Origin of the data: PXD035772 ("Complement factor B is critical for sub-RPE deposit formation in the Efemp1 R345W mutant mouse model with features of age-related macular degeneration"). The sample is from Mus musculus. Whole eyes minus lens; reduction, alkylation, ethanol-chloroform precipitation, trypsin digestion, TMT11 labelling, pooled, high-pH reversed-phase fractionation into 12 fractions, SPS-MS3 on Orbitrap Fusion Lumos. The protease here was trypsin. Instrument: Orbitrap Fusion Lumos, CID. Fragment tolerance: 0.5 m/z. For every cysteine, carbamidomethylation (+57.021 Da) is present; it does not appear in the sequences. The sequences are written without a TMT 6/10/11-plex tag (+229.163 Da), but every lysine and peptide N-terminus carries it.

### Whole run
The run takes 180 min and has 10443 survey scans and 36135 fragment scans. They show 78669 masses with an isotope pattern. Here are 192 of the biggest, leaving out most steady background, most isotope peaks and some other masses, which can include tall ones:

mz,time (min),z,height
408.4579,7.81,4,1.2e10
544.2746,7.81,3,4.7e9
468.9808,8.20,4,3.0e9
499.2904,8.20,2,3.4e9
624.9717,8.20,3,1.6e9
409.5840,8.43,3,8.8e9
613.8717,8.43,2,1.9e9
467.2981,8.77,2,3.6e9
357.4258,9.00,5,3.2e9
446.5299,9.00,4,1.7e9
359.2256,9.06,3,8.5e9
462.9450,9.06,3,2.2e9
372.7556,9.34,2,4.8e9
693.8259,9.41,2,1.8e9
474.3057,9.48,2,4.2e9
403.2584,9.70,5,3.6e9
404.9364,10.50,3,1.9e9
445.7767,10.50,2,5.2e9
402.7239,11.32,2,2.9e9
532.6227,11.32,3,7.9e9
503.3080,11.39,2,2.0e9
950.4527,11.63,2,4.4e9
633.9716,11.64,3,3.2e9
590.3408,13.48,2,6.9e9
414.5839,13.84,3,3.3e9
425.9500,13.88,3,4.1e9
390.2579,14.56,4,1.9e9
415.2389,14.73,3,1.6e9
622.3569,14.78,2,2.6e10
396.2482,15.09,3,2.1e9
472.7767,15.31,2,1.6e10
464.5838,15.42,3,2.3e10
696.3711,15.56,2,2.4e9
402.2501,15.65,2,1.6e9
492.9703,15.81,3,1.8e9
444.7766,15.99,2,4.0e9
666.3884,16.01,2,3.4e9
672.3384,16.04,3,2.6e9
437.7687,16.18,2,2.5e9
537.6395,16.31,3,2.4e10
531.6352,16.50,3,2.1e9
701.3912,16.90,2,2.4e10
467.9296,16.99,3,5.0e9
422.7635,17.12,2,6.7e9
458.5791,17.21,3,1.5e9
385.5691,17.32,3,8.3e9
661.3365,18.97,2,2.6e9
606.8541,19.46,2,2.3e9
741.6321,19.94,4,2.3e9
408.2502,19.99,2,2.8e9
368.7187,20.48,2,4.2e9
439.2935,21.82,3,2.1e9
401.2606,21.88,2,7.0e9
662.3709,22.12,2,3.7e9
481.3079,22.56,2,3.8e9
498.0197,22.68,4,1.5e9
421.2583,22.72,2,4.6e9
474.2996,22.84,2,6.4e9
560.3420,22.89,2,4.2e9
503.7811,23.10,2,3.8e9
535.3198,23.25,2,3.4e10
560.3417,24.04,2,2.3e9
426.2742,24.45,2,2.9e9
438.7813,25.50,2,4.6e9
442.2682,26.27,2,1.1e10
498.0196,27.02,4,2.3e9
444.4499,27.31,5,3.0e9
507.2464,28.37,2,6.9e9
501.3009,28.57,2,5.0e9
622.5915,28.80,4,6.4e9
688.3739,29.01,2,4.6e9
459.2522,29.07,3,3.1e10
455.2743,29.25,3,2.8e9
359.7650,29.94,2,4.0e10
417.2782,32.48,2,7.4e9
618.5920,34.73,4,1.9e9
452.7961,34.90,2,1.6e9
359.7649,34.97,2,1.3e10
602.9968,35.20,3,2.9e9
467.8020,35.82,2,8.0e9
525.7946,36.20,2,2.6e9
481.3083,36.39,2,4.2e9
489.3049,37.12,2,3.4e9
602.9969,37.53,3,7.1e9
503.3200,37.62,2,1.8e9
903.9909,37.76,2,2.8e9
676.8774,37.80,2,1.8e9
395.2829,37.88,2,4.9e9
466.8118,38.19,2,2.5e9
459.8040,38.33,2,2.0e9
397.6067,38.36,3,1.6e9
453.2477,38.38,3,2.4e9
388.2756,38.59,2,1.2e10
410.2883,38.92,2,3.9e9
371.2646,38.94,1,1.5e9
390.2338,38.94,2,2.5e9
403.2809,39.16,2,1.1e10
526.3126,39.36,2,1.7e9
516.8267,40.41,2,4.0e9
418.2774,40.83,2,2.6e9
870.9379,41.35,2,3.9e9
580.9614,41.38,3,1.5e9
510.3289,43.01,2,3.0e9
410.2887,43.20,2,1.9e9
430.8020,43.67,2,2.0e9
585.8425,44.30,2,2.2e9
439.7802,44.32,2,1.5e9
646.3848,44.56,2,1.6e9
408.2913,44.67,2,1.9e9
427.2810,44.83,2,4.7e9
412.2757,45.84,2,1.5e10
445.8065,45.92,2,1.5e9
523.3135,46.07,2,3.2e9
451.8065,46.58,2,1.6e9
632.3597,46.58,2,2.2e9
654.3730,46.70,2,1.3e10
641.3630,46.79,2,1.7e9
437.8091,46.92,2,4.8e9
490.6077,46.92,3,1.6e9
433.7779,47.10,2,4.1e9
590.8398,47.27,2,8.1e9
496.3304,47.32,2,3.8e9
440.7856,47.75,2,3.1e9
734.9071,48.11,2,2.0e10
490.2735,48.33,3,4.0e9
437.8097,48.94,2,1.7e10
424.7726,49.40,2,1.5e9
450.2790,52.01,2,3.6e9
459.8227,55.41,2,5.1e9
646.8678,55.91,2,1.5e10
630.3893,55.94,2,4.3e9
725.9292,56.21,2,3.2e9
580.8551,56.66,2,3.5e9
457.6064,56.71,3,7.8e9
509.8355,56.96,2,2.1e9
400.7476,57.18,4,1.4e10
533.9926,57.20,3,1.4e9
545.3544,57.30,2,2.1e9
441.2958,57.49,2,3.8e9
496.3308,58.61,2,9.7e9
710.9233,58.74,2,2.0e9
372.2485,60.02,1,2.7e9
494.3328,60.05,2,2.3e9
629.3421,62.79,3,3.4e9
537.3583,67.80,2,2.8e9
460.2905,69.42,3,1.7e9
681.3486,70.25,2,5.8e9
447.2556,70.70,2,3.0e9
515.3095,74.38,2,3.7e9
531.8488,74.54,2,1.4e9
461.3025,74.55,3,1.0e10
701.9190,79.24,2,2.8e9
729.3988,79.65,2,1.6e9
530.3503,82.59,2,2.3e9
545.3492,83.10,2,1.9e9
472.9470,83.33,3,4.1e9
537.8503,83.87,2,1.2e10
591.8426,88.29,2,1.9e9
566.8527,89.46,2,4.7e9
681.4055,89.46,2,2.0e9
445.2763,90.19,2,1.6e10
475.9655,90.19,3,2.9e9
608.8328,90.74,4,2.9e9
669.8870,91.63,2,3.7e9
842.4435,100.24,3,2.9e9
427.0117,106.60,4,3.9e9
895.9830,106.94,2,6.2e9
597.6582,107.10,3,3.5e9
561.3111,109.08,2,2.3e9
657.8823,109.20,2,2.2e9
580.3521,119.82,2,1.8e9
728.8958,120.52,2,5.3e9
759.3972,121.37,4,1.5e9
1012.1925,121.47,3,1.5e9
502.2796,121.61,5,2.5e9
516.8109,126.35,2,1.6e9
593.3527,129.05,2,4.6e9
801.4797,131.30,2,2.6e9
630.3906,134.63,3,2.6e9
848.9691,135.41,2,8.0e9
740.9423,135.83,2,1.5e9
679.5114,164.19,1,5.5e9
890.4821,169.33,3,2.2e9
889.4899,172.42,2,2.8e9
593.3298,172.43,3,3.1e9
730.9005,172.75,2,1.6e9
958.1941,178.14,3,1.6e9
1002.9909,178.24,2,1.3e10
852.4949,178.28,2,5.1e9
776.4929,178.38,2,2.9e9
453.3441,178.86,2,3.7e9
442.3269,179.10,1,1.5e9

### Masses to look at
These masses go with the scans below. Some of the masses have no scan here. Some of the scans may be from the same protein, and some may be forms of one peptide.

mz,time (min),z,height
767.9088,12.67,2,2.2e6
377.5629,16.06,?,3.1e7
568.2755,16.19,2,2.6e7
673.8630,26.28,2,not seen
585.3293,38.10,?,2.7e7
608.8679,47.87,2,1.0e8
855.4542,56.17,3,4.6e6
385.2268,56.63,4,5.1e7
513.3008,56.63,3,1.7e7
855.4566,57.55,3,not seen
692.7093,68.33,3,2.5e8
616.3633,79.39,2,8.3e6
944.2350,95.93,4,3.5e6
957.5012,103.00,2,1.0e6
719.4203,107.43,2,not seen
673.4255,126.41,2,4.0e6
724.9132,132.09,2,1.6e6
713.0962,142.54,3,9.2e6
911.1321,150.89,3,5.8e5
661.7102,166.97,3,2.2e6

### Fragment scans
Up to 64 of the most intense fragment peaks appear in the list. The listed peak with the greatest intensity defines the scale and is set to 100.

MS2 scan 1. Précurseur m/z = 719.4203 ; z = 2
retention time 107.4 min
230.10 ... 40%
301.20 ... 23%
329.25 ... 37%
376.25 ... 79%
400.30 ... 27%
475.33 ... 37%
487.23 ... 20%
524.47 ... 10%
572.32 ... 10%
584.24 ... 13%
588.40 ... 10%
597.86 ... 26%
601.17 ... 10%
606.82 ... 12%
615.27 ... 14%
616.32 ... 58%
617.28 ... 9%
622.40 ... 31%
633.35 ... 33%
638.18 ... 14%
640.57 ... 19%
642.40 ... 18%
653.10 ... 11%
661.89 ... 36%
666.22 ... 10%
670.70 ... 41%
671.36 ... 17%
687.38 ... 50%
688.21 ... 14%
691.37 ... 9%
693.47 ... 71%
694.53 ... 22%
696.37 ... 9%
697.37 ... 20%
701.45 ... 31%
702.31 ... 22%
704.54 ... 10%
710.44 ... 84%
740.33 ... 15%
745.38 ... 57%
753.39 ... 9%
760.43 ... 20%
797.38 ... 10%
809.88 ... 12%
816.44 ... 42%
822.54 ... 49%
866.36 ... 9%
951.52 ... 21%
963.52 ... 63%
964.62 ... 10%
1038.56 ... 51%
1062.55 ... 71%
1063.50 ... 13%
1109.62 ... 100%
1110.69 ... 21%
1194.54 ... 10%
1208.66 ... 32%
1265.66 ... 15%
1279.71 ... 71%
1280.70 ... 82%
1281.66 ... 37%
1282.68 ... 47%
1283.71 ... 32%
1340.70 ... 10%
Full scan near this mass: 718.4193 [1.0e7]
Hits:
#1 VASEEAFVK - almost certain
From: Clathrin light chain B (Cltb, Q6IRU5)
Fragment assignments:
ion	m/z
a1	301.20
b1	329.25
y1	376.25
b2	400.30
y2	475.33
b3	487.23
a4	588.40
b4	616.32
b4 isotope	617.28
y3	622.40
y4	693.47
y4 isotope	694.53
prec-H2O^2	710.44
b5	745.38
b6	816.44
y5	822.54
y6	951.52
b7	963.52
b7 isotope	964.62
y7	1038.56
b8	1062.55
b8 isotope	1063.50
y8	1109.62
y8 isotope	1110.69

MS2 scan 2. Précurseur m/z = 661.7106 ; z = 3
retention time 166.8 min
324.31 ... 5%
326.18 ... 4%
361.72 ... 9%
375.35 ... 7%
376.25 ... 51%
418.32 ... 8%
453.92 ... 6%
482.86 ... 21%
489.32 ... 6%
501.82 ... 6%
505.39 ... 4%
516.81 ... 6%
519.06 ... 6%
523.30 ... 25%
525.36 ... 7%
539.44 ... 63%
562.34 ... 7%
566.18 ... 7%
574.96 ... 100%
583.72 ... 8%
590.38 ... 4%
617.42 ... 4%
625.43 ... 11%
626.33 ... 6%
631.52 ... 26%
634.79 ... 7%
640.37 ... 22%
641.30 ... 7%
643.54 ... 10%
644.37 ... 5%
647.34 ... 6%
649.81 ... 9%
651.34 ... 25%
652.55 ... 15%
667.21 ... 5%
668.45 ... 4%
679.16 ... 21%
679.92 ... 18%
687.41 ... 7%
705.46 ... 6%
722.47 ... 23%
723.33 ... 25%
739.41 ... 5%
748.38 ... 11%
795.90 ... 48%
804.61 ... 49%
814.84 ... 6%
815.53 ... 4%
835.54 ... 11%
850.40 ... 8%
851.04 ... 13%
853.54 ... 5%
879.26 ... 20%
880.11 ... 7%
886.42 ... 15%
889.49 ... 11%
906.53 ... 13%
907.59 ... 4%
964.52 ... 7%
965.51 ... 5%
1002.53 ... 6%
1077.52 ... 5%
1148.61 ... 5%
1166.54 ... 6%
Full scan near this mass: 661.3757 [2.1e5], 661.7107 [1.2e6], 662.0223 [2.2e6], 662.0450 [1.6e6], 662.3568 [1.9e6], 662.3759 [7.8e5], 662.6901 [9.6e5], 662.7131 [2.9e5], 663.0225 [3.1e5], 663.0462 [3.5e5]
Hits:
#1 M[+15.9949]VFINNIALAQM[+15.9949]K - almost certain
From: Leucine-rich PPR motif-containing protein, mitochondrial (Lrpprc, Q6PB66)
Fragment assignments:
ion	m/z
y3^2	326.18
y4^2	361.72
y1	376.25
y5^2	418.32
y6^2	453.92
b6^2	482.86
y2-H2O	505.39
y2	523.30
b7^2	539.44
b8^2	574.96
b9^2	631.52
y3	651.34
y4-NH3	705.46
y4	722.47
b12^2	804.61
y5	835.54
b5	850.40
y6-NH3	889.49
y6	906.53
y6 isotope	907.59
b6	964.52
b6 isotope	965.51
b7	1077.52
b8	1148.61

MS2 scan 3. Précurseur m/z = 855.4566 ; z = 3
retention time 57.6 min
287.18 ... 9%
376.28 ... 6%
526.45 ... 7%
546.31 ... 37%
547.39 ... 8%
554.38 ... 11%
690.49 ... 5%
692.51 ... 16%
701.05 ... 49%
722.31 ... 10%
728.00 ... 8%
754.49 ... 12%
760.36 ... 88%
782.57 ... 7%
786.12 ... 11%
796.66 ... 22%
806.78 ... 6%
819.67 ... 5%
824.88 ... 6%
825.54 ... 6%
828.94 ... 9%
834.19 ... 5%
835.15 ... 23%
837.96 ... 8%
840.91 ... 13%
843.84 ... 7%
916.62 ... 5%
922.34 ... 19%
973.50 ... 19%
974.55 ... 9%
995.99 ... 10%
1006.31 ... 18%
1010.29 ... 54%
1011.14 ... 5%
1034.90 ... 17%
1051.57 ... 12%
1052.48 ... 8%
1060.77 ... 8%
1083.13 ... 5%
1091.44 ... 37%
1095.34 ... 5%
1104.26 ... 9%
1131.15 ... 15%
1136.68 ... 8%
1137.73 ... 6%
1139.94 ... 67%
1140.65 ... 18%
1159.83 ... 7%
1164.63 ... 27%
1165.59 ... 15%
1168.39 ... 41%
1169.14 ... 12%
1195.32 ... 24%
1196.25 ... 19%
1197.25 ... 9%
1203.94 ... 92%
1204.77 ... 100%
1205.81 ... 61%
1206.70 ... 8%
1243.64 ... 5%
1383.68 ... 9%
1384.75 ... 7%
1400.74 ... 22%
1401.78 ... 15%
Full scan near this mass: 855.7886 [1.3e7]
Hits:
#1 GPP[+15.9949]GPAGTNGIP[+15.9949]GTRGPSGEP[+15.9949]GK - more likely than not
#2 GP[+15.9949]PGPAGTNGIP[+15.9949]GTRGPSGEP[+15.9949]GK - less likely
From: Collagen alpha-1(III) chain (Col3a1, P08121), if the peptide is right
Fragment assignments (first sequence):
ion	m/z
b1	287.18
y1	376.28
y3	546.31
y3 isotope	547.39
b4	554.38
y12^2	701.05
b6	722.31
y21^3	728.00
y22^3	760.36
y14^2	786.12
b15^2	796.66
y6	819.67
b16^2	824.88
y7	916.62
y17^2	922.34
y8	973.50
y8 isotope	974.55
y19^2	1006.31
b20^2	1010.29
y20^2	1034.90
b10	1051.57
b10 isotope	1052.48
y21^2	1091.44
b22^2	1095.34
y22^2	1139.94
b11	1164.63
b11 isotope	1165.59
y12-NH3	1383.68
y12-NH3 isotope	1384.75
y12	1400.74
y12 isotope	1401.78

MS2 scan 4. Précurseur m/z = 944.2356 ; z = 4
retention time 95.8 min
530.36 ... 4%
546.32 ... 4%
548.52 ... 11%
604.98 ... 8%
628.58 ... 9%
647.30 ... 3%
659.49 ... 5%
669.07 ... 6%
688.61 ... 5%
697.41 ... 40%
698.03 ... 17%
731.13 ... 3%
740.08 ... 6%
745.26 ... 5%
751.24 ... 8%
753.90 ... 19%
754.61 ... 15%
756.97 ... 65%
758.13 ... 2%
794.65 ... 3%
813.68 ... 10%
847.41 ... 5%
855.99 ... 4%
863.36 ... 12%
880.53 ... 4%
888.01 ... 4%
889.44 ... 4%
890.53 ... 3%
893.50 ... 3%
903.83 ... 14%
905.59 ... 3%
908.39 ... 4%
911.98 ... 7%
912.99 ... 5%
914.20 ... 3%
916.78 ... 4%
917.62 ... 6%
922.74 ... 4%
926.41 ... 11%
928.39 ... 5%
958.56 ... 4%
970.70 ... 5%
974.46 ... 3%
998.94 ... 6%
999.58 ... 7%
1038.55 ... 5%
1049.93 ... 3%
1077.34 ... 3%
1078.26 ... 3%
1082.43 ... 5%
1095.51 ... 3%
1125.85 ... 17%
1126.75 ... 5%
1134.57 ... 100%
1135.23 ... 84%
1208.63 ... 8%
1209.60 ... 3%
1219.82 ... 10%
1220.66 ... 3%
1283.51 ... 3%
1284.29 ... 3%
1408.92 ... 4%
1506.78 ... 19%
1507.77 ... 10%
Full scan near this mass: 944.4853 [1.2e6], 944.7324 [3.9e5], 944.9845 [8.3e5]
Hits:
#1 GDSGPP[+15.9949]GPQGLQGIP[+15.9949]GTGGPP[+15.9949]GENGKP[+15.9949]GEP[+15.9949]GP[+15.9949]K - about even
From: Collagen alpha-1(III) chain (Col3a1, P08121), if the peptide is right
Fragment assignments:
ion	m/z
b10^2	548.52
y4	659.49
b13^2	697.41
b14^2	753.90
y19^3	756.97
y21^3 or b7	813.68
b17^2	889.44
y7	958.56
y16^2	998.94
b9	1038.55
y18^2	1078.26
b10	1095.51
y19-H2O^2	1125.85
y19^2	1134.57
b11	1208.63
b11 isotope	1209.60
y21^2	1219.82
b26^2	1408.92
b14	1506.78
b14 isotope	1507.77

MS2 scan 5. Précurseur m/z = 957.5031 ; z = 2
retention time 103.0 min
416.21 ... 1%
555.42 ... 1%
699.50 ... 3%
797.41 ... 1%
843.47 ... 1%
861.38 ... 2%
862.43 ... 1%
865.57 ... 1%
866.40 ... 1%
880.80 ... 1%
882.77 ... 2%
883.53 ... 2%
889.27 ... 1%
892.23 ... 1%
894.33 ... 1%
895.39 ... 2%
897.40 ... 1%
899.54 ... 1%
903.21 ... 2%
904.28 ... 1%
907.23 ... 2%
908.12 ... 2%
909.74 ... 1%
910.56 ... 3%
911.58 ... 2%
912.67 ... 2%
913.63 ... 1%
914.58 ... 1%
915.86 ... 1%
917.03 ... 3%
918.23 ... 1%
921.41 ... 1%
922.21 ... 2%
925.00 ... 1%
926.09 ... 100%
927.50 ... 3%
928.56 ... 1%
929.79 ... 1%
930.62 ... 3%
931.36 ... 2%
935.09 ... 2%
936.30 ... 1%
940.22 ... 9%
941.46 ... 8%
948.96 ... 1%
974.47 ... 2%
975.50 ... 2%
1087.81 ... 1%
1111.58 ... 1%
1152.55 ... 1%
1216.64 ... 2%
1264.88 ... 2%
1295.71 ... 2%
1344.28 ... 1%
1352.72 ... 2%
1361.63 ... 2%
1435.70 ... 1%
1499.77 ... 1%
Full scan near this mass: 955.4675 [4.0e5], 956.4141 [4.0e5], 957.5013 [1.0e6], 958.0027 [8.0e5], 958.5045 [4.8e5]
Hits:
#1 GEM[+15.9949]GP[+15.9949]AGIP[+15.9949]GAP[+15.9949]GLIGAR - less likely
From: Collagen alpha-1(III) chain (Col3a1, P08121), if the peptide is right
Fragment assignments:
ion	m/z
y7	699.50
b7	861.38
b7 isotope	862.43
y10	940.22
b8	974.47

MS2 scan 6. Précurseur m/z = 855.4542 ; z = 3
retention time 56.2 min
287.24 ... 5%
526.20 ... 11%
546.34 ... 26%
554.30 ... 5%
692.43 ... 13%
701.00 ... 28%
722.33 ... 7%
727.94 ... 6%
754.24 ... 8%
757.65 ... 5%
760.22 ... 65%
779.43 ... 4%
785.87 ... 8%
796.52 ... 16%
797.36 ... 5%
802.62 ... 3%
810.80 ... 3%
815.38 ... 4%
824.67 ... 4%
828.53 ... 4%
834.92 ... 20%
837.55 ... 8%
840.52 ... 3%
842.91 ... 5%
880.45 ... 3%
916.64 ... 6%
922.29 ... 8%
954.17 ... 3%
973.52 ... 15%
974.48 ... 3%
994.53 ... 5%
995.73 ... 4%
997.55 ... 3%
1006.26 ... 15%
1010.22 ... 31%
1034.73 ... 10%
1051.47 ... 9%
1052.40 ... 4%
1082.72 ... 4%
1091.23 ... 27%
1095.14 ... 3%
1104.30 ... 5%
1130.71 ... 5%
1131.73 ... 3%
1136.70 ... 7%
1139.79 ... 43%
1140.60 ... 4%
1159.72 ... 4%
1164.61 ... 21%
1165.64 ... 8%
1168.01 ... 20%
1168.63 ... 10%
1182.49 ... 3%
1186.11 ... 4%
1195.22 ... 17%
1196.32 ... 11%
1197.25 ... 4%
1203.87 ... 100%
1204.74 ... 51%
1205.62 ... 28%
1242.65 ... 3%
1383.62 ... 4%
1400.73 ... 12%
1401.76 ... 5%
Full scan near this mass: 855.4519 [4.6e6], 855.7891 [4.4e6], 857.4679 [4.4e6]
Hits:
#1 GPP[+15.9949]GPAGTNGIP[+15.9949]GTRGPSGEP[+15.9949]GK - more likely than not
From: Collagen alpha-1(III) chain (Col3a1, P08121), if the peptide is right
Fragment assignments:
ion	m/z
b1	287.24
y3	546.34
b4	554.30
y12^2	701.00
b6	722.33
y13^2	757.65
y22^3	760.22
b7	779.43
y14^2	785.87
b15^2	796.52
y15^2	842.91
b8	880.45
y17^2	922.29
y8	973.52
y8 isotope	974.48
b9	994.53
y19^2	1006.26
b20^2	1010.22
y20^2	1034.73
b10	1051.47
b10 isotope	1052.40
y21^2	1091.23
b22^2	1095.14
y22-H2O^2	1130.71
y22^2	1139.79
b11	1164.61
b11 isotope	1165.64
y12	1400.73
y12 isotope	1401.76

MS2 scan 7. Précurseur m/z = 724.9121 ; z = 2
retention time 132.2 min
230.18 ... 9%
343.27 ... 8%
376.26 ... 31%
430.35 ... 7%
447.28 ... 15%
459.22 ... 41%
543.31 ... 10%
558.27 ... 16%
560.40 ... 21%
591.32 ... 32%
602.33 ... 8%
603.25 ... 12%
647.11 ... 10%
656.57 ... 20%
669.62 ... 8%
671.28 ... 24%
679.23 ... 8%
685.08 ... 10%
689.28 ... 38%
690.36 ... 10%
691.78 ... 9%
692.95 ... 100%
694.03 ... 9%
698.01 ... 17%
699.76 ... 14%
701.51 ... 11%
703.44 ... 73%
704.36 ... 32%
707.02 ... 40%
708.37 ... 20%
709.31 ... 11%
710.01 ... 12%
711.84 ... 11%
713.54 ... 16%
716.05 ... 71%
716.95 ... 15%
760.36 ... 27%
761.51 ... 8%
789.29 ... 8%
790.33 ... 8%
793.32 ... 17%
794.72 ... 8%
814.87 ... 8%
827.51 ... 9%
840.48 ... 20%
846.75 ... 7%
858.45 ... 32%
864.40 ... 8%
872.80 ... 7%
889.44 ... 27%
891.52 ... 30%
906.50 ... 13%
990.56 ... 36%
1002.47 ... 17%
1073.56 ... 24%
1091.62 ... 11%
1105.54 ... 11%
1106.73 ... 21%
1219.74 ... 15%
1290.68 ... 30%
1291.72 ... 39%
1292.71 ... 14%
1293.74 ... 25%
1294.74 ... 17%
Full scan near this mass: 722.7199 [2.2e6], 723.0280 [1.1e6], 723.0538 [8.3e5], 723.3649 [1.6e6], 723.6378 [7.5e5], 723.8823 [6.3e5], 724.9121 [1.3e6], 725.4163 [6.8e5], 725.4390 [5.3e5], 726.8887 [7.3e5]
Hits:
#1 NDVMAELAK - almost certain
From: Glutaredoxin-3 (Glrx3, Q9CQM9)
Fragment assignments:
ion	m/z
y1	376.26
y2-NH3	430.35
y2	447.28
b2	459.22
y3-NH3	543.31
b3	558.27
y3	560.40
b4-H2O	671.28
y4 or b4	689.28
prec-H2O^2	716.05
b5	760.36
b5 isotope	761.51
b6	889.44
y6	891.52
y7	990.56
b7	1002.47
b8	1073.56
y8	1105.54

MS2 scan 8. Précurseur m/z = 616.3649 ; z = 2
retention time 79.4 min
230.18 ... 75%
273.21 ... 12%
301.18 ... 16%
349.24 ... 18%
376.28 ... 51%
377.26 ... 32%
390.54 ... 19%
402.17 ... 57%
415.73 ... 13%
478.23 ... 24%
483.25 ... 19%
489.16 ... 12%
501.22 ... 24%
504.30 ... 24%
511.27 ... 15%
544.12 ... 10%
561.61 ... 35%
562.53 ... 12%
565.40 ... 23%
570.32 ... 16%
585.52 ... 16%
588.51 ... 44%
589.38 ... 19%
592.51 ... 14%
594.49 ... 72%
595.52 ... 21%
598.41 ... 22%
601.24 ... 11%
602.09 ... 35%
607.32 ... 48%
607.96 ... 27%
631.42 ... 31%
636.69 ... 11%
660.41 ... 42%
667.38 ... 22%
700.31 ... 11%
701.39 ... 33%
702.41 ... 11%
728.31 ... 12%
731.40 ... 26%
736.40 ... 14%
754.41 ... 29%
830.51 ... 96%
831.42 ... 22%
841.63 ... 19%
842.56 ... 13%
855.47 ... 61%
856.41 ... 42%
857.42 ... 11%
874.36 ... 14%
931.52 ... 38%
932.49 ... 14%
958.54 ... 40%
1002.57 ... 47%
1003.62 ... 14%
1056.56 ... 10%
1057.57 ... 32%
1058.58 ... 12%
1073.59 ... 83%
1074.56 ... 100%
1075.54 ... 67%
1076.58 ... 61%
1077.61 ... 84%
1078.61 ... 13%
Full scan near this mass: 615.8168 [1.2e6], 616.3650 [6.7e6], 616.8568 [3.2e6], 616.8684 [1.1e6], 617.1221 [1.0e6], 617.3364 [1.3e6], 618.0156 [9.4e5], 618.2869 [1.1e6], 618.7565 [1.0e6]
Hits:
#1 ATVSLEQVR - almost certain
From: Queuosine 5'-phosphate N-glycosylase/hydrolase (QNG1, G3X8U3)
Fragment assignments:
ion	m/z
a1	273.21
b1	301.18
y3 or b2	402.17
y7^2	415.73
b3-H2O	483.25
b3	501.22
b4-H2O	570.32
prec-H2O^2	607.32
b5	701.39
b5 isotope	702.41
y6	731.40
y7	830.51
y7 isotope	831.42
y8	931.52
y8 isotope	932.49
b7	958.54
b8	1057.57
b8 isotope	1058.58

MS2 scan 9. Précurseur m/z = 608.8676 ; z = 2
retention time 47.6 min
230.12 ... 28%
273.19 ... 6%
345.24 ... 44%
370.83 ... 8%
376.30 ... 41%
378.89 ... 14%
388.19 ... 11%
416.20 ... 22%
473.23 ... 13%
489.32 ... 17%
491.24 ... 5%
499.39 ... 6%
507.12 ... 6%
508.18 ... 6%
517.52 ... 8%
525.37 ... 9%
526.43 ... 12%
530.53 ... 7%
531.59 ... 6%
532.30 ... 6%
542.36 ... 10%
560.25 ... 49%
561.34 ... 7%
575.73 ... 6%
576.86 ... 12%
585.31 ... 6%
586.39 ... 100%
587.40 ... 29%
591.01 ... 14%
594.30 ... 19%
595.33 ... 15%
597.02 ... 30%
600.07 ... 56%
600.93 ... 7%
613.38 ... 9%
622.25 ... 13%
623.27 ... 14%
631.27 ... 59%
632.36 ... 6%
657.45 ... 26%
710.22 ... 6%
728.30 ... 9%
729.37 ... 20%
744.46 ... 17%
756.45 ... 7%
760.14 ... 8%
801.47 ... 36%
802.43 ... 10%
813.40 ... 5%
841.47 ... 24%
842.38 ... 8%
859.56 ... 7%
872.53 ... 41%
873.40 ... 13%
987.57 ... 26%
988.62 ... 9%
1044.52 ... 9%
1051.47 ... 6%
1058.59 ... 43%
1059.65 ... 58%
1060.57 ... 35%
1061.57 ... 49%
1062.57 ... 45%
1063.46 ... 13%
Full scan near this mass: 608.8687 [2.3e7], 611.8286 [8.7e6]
Hits:
#1 DAGSAPLK - almost certain
From: Filamin-B (Flnb, Q80X90)
Fragment assignments:
ion	m/z
b1	345.24
y1	376.30
a2	388.19
b2	416.20
b3	473.23
y2	489.32
a4	532.30
b4	560.25
b4 isotope	561.34
y3	586.39
y3 isotope	587.40
prec-H2O^2	600.07
b5-H2O	613.38
b5	631.27
b5 isotope	632.36
y4	657.45
b6-H2O	710.22
b6	728.30
y5	744.46
y6	801.47
y6 isotope	802.43
a7	813.40
b7	841.47
b7 isotope	842.38
y7	872.53
y7 isotope	873.40

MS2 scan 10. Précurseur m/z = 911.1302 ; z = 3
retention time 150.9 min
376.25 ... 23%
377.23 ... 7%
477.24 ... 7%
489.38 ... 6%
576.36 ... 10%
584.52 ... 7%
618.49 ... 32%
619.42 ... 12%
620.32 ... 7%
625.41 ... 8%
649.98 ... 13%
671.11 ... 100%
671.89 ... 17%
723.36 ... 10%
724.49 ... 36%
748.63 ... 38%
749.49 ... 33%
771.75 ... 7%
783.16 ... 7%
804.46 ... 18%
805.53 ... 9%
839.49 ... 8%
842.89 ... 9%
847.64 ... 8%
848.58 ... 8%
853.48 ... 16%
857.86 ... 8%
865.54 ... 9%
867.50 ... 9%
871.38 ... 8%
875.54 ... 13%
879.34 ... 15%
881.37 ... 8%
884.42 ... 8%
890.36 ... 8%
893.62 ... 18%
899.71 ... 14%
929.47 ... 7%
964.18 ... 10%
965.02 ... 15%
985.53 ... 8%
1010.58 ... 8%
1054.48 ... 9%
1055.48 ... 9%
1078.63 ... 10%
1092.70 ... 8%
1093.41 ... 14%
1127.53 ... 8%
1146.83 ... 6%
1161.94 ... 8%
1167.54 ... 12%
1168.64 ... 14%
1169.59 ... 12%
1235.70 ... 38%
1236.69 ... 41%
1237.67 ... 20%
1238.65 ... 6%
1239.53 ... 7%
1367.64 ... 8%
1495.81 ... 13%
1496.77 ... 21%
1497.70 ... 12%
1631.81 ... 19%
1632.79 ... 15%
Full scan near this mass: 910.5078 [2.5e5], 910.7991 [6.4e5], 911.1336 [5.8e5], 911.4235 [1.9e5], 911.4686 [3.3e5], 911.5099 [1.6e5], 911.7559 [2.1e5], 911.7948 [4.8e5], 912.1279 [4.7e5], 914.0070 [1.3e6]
Hits:
#1 N[+0.9840]GSCGVSYIAQEPGNYEVSIK - more likely than not
From: Filamin-B (Flnb, Q80X90), if the peptide is right
Fragment assignments:
ion	m/z
y1	376.25
y1 isotope	377.23
y3	576.36
y9^2	618.49
b12^2	748.63
y5	804.46
y15^2	964.18
b8	1055.48
b18^2	1078.63
b9	1168.64
b9 isotope	1169.59
y9	1235.70
b10	1239.53
b11	1367.64
b12	1496.77
b12 isotope	1497.70

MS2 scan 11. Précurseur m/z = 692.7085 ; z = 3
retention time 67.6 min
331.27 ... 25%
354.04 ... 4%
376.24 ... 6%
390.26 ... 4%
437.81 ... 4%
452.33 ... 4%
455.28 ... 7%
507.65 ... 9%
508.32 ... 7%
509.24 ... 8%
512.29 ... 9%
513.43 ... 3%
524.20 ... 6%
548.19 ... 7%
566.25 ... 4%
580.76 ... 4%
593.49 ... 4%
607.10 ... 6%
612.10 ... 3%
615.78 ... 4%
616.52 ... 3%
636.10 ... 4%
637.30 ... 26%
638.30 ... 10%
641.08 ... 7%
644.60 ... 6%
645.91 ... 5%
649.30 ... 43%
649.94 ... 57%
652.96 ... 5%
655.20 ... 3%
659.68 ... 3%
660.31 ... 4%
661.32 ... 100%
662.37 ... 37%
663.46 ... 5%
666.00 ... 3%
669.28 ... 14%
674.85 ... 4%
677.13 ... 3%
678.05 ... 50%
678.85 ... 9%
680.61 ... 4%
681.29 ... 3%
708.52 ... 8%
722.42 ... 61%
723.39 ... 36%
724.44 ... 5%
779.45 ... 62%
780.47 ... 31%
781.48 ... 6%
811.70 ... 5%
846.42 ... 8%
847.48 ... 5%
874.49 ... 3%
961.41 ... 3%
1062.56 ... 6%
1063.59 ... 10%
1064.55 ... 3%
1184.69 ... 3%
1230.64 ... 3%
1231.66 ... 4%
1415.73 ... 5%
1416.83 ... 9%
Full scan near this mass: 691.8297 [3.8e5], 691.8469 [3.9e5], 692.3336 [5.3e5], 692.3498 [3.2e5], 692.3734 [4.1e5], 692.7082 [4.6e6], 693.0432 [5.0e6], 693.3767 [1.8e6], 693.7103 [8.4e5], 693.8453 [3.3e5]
Hits:
#1 GPAGPIGP[+15.9949]P[+15.9949]GPAGQP[+15.9949]GDK - more likely than not
From: Collagen alpha-1(III) chain (Col3a1, P08121), if the peptide is right
Fragment assignments:
ion	m/z
y4^2	331.27
y1	376.24
b3	455.28
y8^2	507.65
b4	512.29
b4 isotope	513.43
b12^2	615.78
y11^2	649.30
y4	661.32
y4 isotope	662.37
y12-NH3^2 or y12-H2O^2	669.28
y12^2	678.05
b14^2	708.52
b6	722.42
b6 isotope	723.39
b7	779.45
b7 isotope	780.47
y6	846.42
y6 isotope	847.48
b8-H2O	874.49
b10	1062.56
y10	1184.69
b12	1230.64
b14	1415.73

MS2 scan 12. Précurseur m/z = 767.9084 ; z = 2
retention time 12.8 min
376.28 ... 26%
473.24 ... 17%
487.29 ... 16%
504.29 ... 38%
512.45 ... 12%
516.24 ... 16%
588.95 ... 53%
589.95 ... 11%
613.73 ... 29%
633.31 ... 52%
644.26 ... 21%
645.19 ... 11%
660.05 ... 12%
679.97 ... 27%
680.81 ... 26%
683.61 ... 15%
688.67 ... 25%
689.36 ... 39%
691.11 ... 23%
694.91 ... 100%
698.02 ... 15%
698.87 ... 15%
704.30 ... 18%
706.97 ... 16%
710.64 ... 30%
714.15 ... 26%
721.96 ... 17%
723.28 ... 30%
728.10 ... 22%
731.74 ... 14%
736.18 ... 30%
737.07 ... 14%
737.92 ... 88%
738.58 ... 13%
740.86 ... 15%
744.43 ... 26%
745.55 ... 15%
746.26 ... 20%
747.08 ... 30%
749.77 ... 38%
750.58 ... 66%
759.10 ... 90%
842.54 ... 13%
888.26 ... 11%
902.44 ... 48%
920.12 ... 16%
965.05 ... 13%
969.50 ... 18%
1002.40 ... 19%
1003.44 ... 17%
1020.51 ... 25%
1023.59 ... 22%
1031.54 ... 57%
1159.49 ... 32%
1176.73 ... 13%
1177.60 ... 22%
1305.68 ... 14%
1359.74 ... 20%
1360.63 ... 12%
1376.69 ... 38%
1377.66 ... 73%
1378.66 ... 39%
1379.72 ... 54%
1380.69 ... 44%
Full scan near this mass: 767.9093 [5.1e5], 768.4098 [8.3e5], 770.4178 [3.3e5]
Hits:
#1 EREEEEQK - highly likely
From: Apoptotic chromatin condensation inducer in the nucleus (Acin1, Q9JIX8) (or a close relative)
Fragment assignments:
ion	m/z
y1	376.28
a2 or y2-NH3	487.29
y2	504.29
b6^2	516.24
y7^2	588.95
y3	633.31
b3	644.26
b3 isotope	645.19
y4-H2O	744.43
y4-H2O isotope	745.55
prec-H2O^2	759.10
b5	902.44
y6	1020.51
b6	1031.54
b7	1159.49
y7	1176.73

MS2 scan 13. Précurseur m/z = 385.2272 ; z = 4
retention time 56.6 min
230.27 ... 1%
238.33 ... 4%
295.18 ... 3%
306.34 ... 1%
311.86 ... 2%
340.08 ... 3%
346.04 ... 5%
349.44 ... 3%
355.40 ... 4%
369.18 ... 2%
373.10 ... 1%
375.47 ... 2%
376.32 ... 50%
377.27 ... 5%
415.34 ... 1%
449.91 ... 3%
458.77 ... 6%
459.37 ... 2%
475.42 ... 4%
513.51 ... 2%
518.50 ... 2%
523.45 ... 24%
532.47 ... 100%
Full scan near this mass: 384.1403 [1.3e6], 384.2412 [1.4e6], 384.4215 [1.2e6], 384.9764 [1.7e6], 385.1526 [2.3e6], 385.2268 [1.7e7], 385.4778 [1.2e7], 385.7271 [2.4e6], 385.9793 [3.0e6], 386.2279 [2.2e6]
Hits:
#1 EHPHVSFVK - highly likely
From: Glutaredoxin-3 (Glrx3, Q9CQM9)
Fragment assignments:
ion	m/z
y1	376.32
y1 isotope	377.27
b6^2	458.77
y2	475.42
b7-H2O^2	523.45
b7^2	532.47

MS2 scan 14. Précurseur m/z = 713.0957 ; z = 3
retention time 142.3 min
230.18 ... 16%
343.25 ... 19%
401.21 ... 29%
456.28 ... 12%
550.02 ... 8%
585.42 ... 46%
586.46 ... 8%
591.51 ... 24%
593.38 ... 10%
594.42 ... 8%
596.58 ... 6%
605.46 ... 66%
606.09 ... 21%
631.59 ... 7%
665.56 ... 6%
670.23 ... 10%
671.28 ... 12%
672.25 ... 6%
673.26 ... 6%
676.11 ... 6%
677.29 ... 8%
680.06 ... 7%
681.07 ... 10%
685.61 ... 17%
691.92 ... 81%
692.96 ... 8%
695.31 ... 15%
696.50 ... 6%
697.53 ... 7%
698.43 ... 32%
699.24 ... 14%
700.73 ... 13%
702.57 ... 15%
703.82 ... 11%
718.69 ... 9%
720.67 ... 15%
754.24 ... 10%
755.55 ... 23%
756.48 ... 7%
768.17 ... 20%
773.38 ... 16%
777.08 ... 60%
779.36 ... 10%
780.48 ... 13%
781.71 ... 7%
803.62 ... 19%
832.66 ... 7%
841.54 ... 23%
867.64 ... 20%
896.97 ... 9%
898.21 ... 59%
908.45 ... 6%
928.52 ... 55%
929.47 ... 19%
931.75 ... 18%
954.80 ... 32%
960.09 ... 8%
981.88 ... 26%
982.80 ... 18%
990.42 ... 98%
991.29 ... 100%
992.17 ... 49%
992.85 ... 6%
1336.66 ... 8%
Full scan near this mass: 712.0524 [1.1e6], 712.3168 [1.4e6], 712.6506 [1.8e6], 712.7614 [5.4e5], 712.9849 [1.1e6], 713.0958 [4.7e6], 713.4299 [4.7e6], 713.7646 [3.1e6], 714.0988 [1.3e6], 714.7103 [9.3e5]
Hits:
#1 LLELGPKPEVAQQTR - almost certain
From: Coatomer subunit alpha (Copa, Q8CIE6)
Fragment assignments:
ion	m/z
b1	343.25
b3	585.42
b3 isotope	586.46
b7-H2O^2	596.58
b7^2	605.46
y10^2	691.92
b4	698.43
b4 isotope	699.24
b9^2	718.69
y11^2	720.67
b5	755.55
b5 isotope	756.48
b10^2 or y12-H2O^2	768.17
y12^2	777.08
b11^2	803.62
y13-H2O^2	832.66
y13^2	841.54
b12^2	867.64
y14^2	898.21
y8	928.52
y8 isotope	929.47
b13^2	931.75

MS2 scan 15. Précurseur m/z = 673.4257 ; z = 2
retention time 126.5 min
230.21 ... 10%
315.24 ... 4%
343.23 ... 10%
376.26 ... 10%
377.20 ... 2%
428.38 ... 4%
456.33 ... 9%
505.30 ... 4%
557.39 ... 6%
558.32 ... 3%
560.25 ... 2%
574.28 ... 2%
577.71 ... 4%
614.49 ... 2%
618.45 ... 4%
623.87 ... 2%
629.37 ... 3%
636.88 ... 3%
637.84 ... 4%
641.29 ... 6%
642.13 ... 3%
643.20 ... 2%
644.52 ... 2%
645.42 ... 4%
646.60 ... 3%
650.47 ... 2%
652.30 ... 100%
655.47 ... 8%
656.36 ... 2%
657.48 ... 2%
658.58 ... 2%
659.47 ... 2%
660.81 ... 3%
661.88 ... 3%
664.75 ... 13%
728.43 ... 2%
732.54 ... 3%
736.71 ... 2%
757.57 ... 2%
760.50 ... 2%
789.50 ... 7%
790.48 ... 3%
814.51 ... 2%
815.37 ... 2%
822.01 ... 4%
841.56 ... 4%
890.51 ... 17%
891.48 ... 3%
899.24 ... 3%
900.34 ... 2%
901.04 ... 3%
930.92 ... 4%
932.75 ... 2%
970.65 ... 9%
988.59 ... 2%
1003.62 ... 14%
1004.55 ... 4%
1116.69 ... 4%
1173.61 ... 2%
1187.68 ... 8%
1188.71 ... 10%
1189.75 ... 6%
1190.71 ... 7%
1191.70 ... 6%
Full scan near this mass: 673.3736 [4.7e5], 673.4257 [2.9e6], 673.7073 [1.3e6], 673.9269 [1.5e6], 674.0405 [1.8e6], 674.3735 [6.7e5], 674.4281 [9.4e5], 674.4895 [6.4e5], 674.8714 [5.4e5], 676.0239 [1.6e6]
Hits:
#1 LITGNLEK - almost certain
From: Coatomer subunit alpha (Copa, Q8CIE6)
Fragment assignments:
ion	m/z
a1	315.24
b1	343.23
y1	376.26
y1 isotope	377.20
a2	428.38
b2	456.33
y2	505.30
b3	557.39
b3 isotope	558.32
b4	614.49
y3	618.45
prec-H2O^2	664.75
b5	728.43
y4	732.54
y5	789.50
y5 isotope	790.48
b6	841.56
y6	890.51
y6 isotope	891.48
b7	970.65
y7	1003.62
y7 isotope	1004.55

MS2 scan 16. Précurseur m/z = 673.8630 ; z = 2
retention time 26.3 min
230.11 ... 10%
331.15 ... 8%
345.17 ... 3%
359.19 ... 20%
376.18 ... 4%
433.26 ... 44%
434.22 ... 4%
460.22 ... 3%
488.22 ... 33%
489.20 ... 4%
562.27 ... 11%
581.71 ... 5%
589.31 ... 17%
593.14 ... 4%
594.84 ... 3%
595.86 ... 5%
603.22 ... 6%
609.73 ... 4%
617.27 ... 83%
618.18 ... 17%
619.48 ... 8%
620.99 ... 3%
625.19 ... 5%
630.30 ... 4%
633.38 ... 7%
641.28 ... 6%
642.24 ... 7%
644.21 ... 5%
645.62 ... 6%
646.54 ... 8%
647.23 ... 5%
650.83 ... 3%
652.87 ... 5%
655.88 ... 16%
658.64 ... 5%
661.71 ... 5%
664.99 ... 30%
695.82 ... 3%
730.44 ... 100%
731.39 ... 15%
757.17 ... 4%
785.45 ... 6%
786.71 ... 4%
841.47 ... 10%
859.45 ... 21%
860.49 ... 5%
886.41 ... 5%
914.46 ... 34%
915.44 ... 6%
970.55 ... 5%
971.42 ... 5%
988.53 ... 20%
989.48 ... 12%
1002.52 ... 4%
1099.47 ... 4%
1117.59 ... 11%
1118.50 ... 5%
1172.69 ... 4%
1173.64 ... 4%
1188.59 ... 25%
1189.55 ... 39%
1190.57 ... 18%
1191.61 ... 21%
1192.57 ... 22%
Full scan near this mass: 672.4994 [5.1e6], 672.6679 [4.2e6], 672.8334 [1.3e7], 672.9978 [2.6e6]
Hits:
#1 EEEPAEGK - almost certain
From: Ubiquitin-conjugating enzyme E2 Q1 (Ube2q1, Q7TSS2)
Fragment assignments:
ion	m/z
a1	331.15
b1	359.19
y1	376.18
y2	433.26
y2 isotope	434.22
a2	460.22
b2	488.22
b2 isotope	489.20
y3	562.27
a3	589.31
b3	617.27
b3 isotope	618.18
y4	633.38
prec-H2O^2	664.99
y5	730.44
y5 isotope	731.39
b5	785.45
y6-H2O	841.47
y6	859.45
y6 isotope	860.49
a6	886.41
b6	914.46
b6 isotope	915.44
y7-H2O	970.55
y7	988.53
y7 isotope	989.48

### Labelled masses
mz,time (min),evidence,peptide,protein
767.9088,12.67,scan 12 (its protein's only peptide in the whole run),EREEEEQK,Acin1 (or a close relative) (rests on one peptide)
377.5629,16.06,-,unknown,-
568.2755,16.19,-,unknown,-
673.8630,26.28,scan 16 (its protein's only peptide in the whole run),EEEPAEGK,Ube2q1 (rests on one peptide)
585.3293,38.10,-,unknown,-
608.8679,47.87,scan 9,DAGSAPLK,Flnb
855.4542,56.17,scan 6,GPP[+15.9949]GPAGTNGIP[+15.9949]GTRGPSGEP[+15.9949]GK (uncertain),"Col3a1, if the peptide is right"
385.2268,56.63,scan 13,EHPHVSFVK,Glrx3
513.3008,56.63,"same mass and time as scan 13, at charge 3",EHPHVSFVK,Glrx3
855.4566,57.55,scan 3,GPP[+15.9949]GPAGTNGIP[+15.9949]GTRGPSGEP[+15.9949]GK (uncertain),"Col3a1, if the peptide is right"
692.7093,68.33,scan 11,GPAGPIGP[+15.9949]P[+15.9949]GPAGQP[+15.9949]GDK (uncertain),"Col3a1, if the peptide is right"
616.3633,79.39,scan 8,ATVSLEQVR,QNG1
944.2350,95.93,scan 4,GDSGPP[+15.9949]GPQGLQGIP[+15.9949]GTGGPP[+15.9949]GENGKP[+15.9949]GEP[+15.9949]GP[+15.9949]K (uncertain),"Col3a1, if the peptide is right"
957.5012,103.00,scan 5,GEM[+15.9949]GP[+15.9949]AGIP[+15.9949]GAP[+15.9949]GLIGAR (only a guess),"Col3a1, if the peptide is right"
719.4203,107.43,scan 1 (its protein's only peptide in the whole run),VASEEAFVK,Cltb (rests on one peptide)
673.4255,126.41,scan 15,LITGNLEK,Copa
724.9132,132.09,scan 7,NDVMAELAK,Glrx3
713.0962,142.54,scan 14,LLELGPKPEVAQQTR,Copa
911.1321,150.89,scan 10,N[+0.9840]GSCGVSYIAQEPGNYEVSIK (uncertain),"Flnb, if the peptide is right"
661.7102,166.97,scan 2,M[+15.9949]VFINNIALAQM[+15.9949]K,Lrpprc

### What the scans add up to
- Scans 7 and 13: 2 peptides of Glutaredoxin-3 (Glrx3, Q9CQM9). These scans cover residues 52-69 of its 337 residues.
- Scans 14 and 15: 2 peptides of Coatomer subunit alpha (Copa, Q8CIE6). These scans cover residues 708-715 and 1128-1142 of its 1224 residues.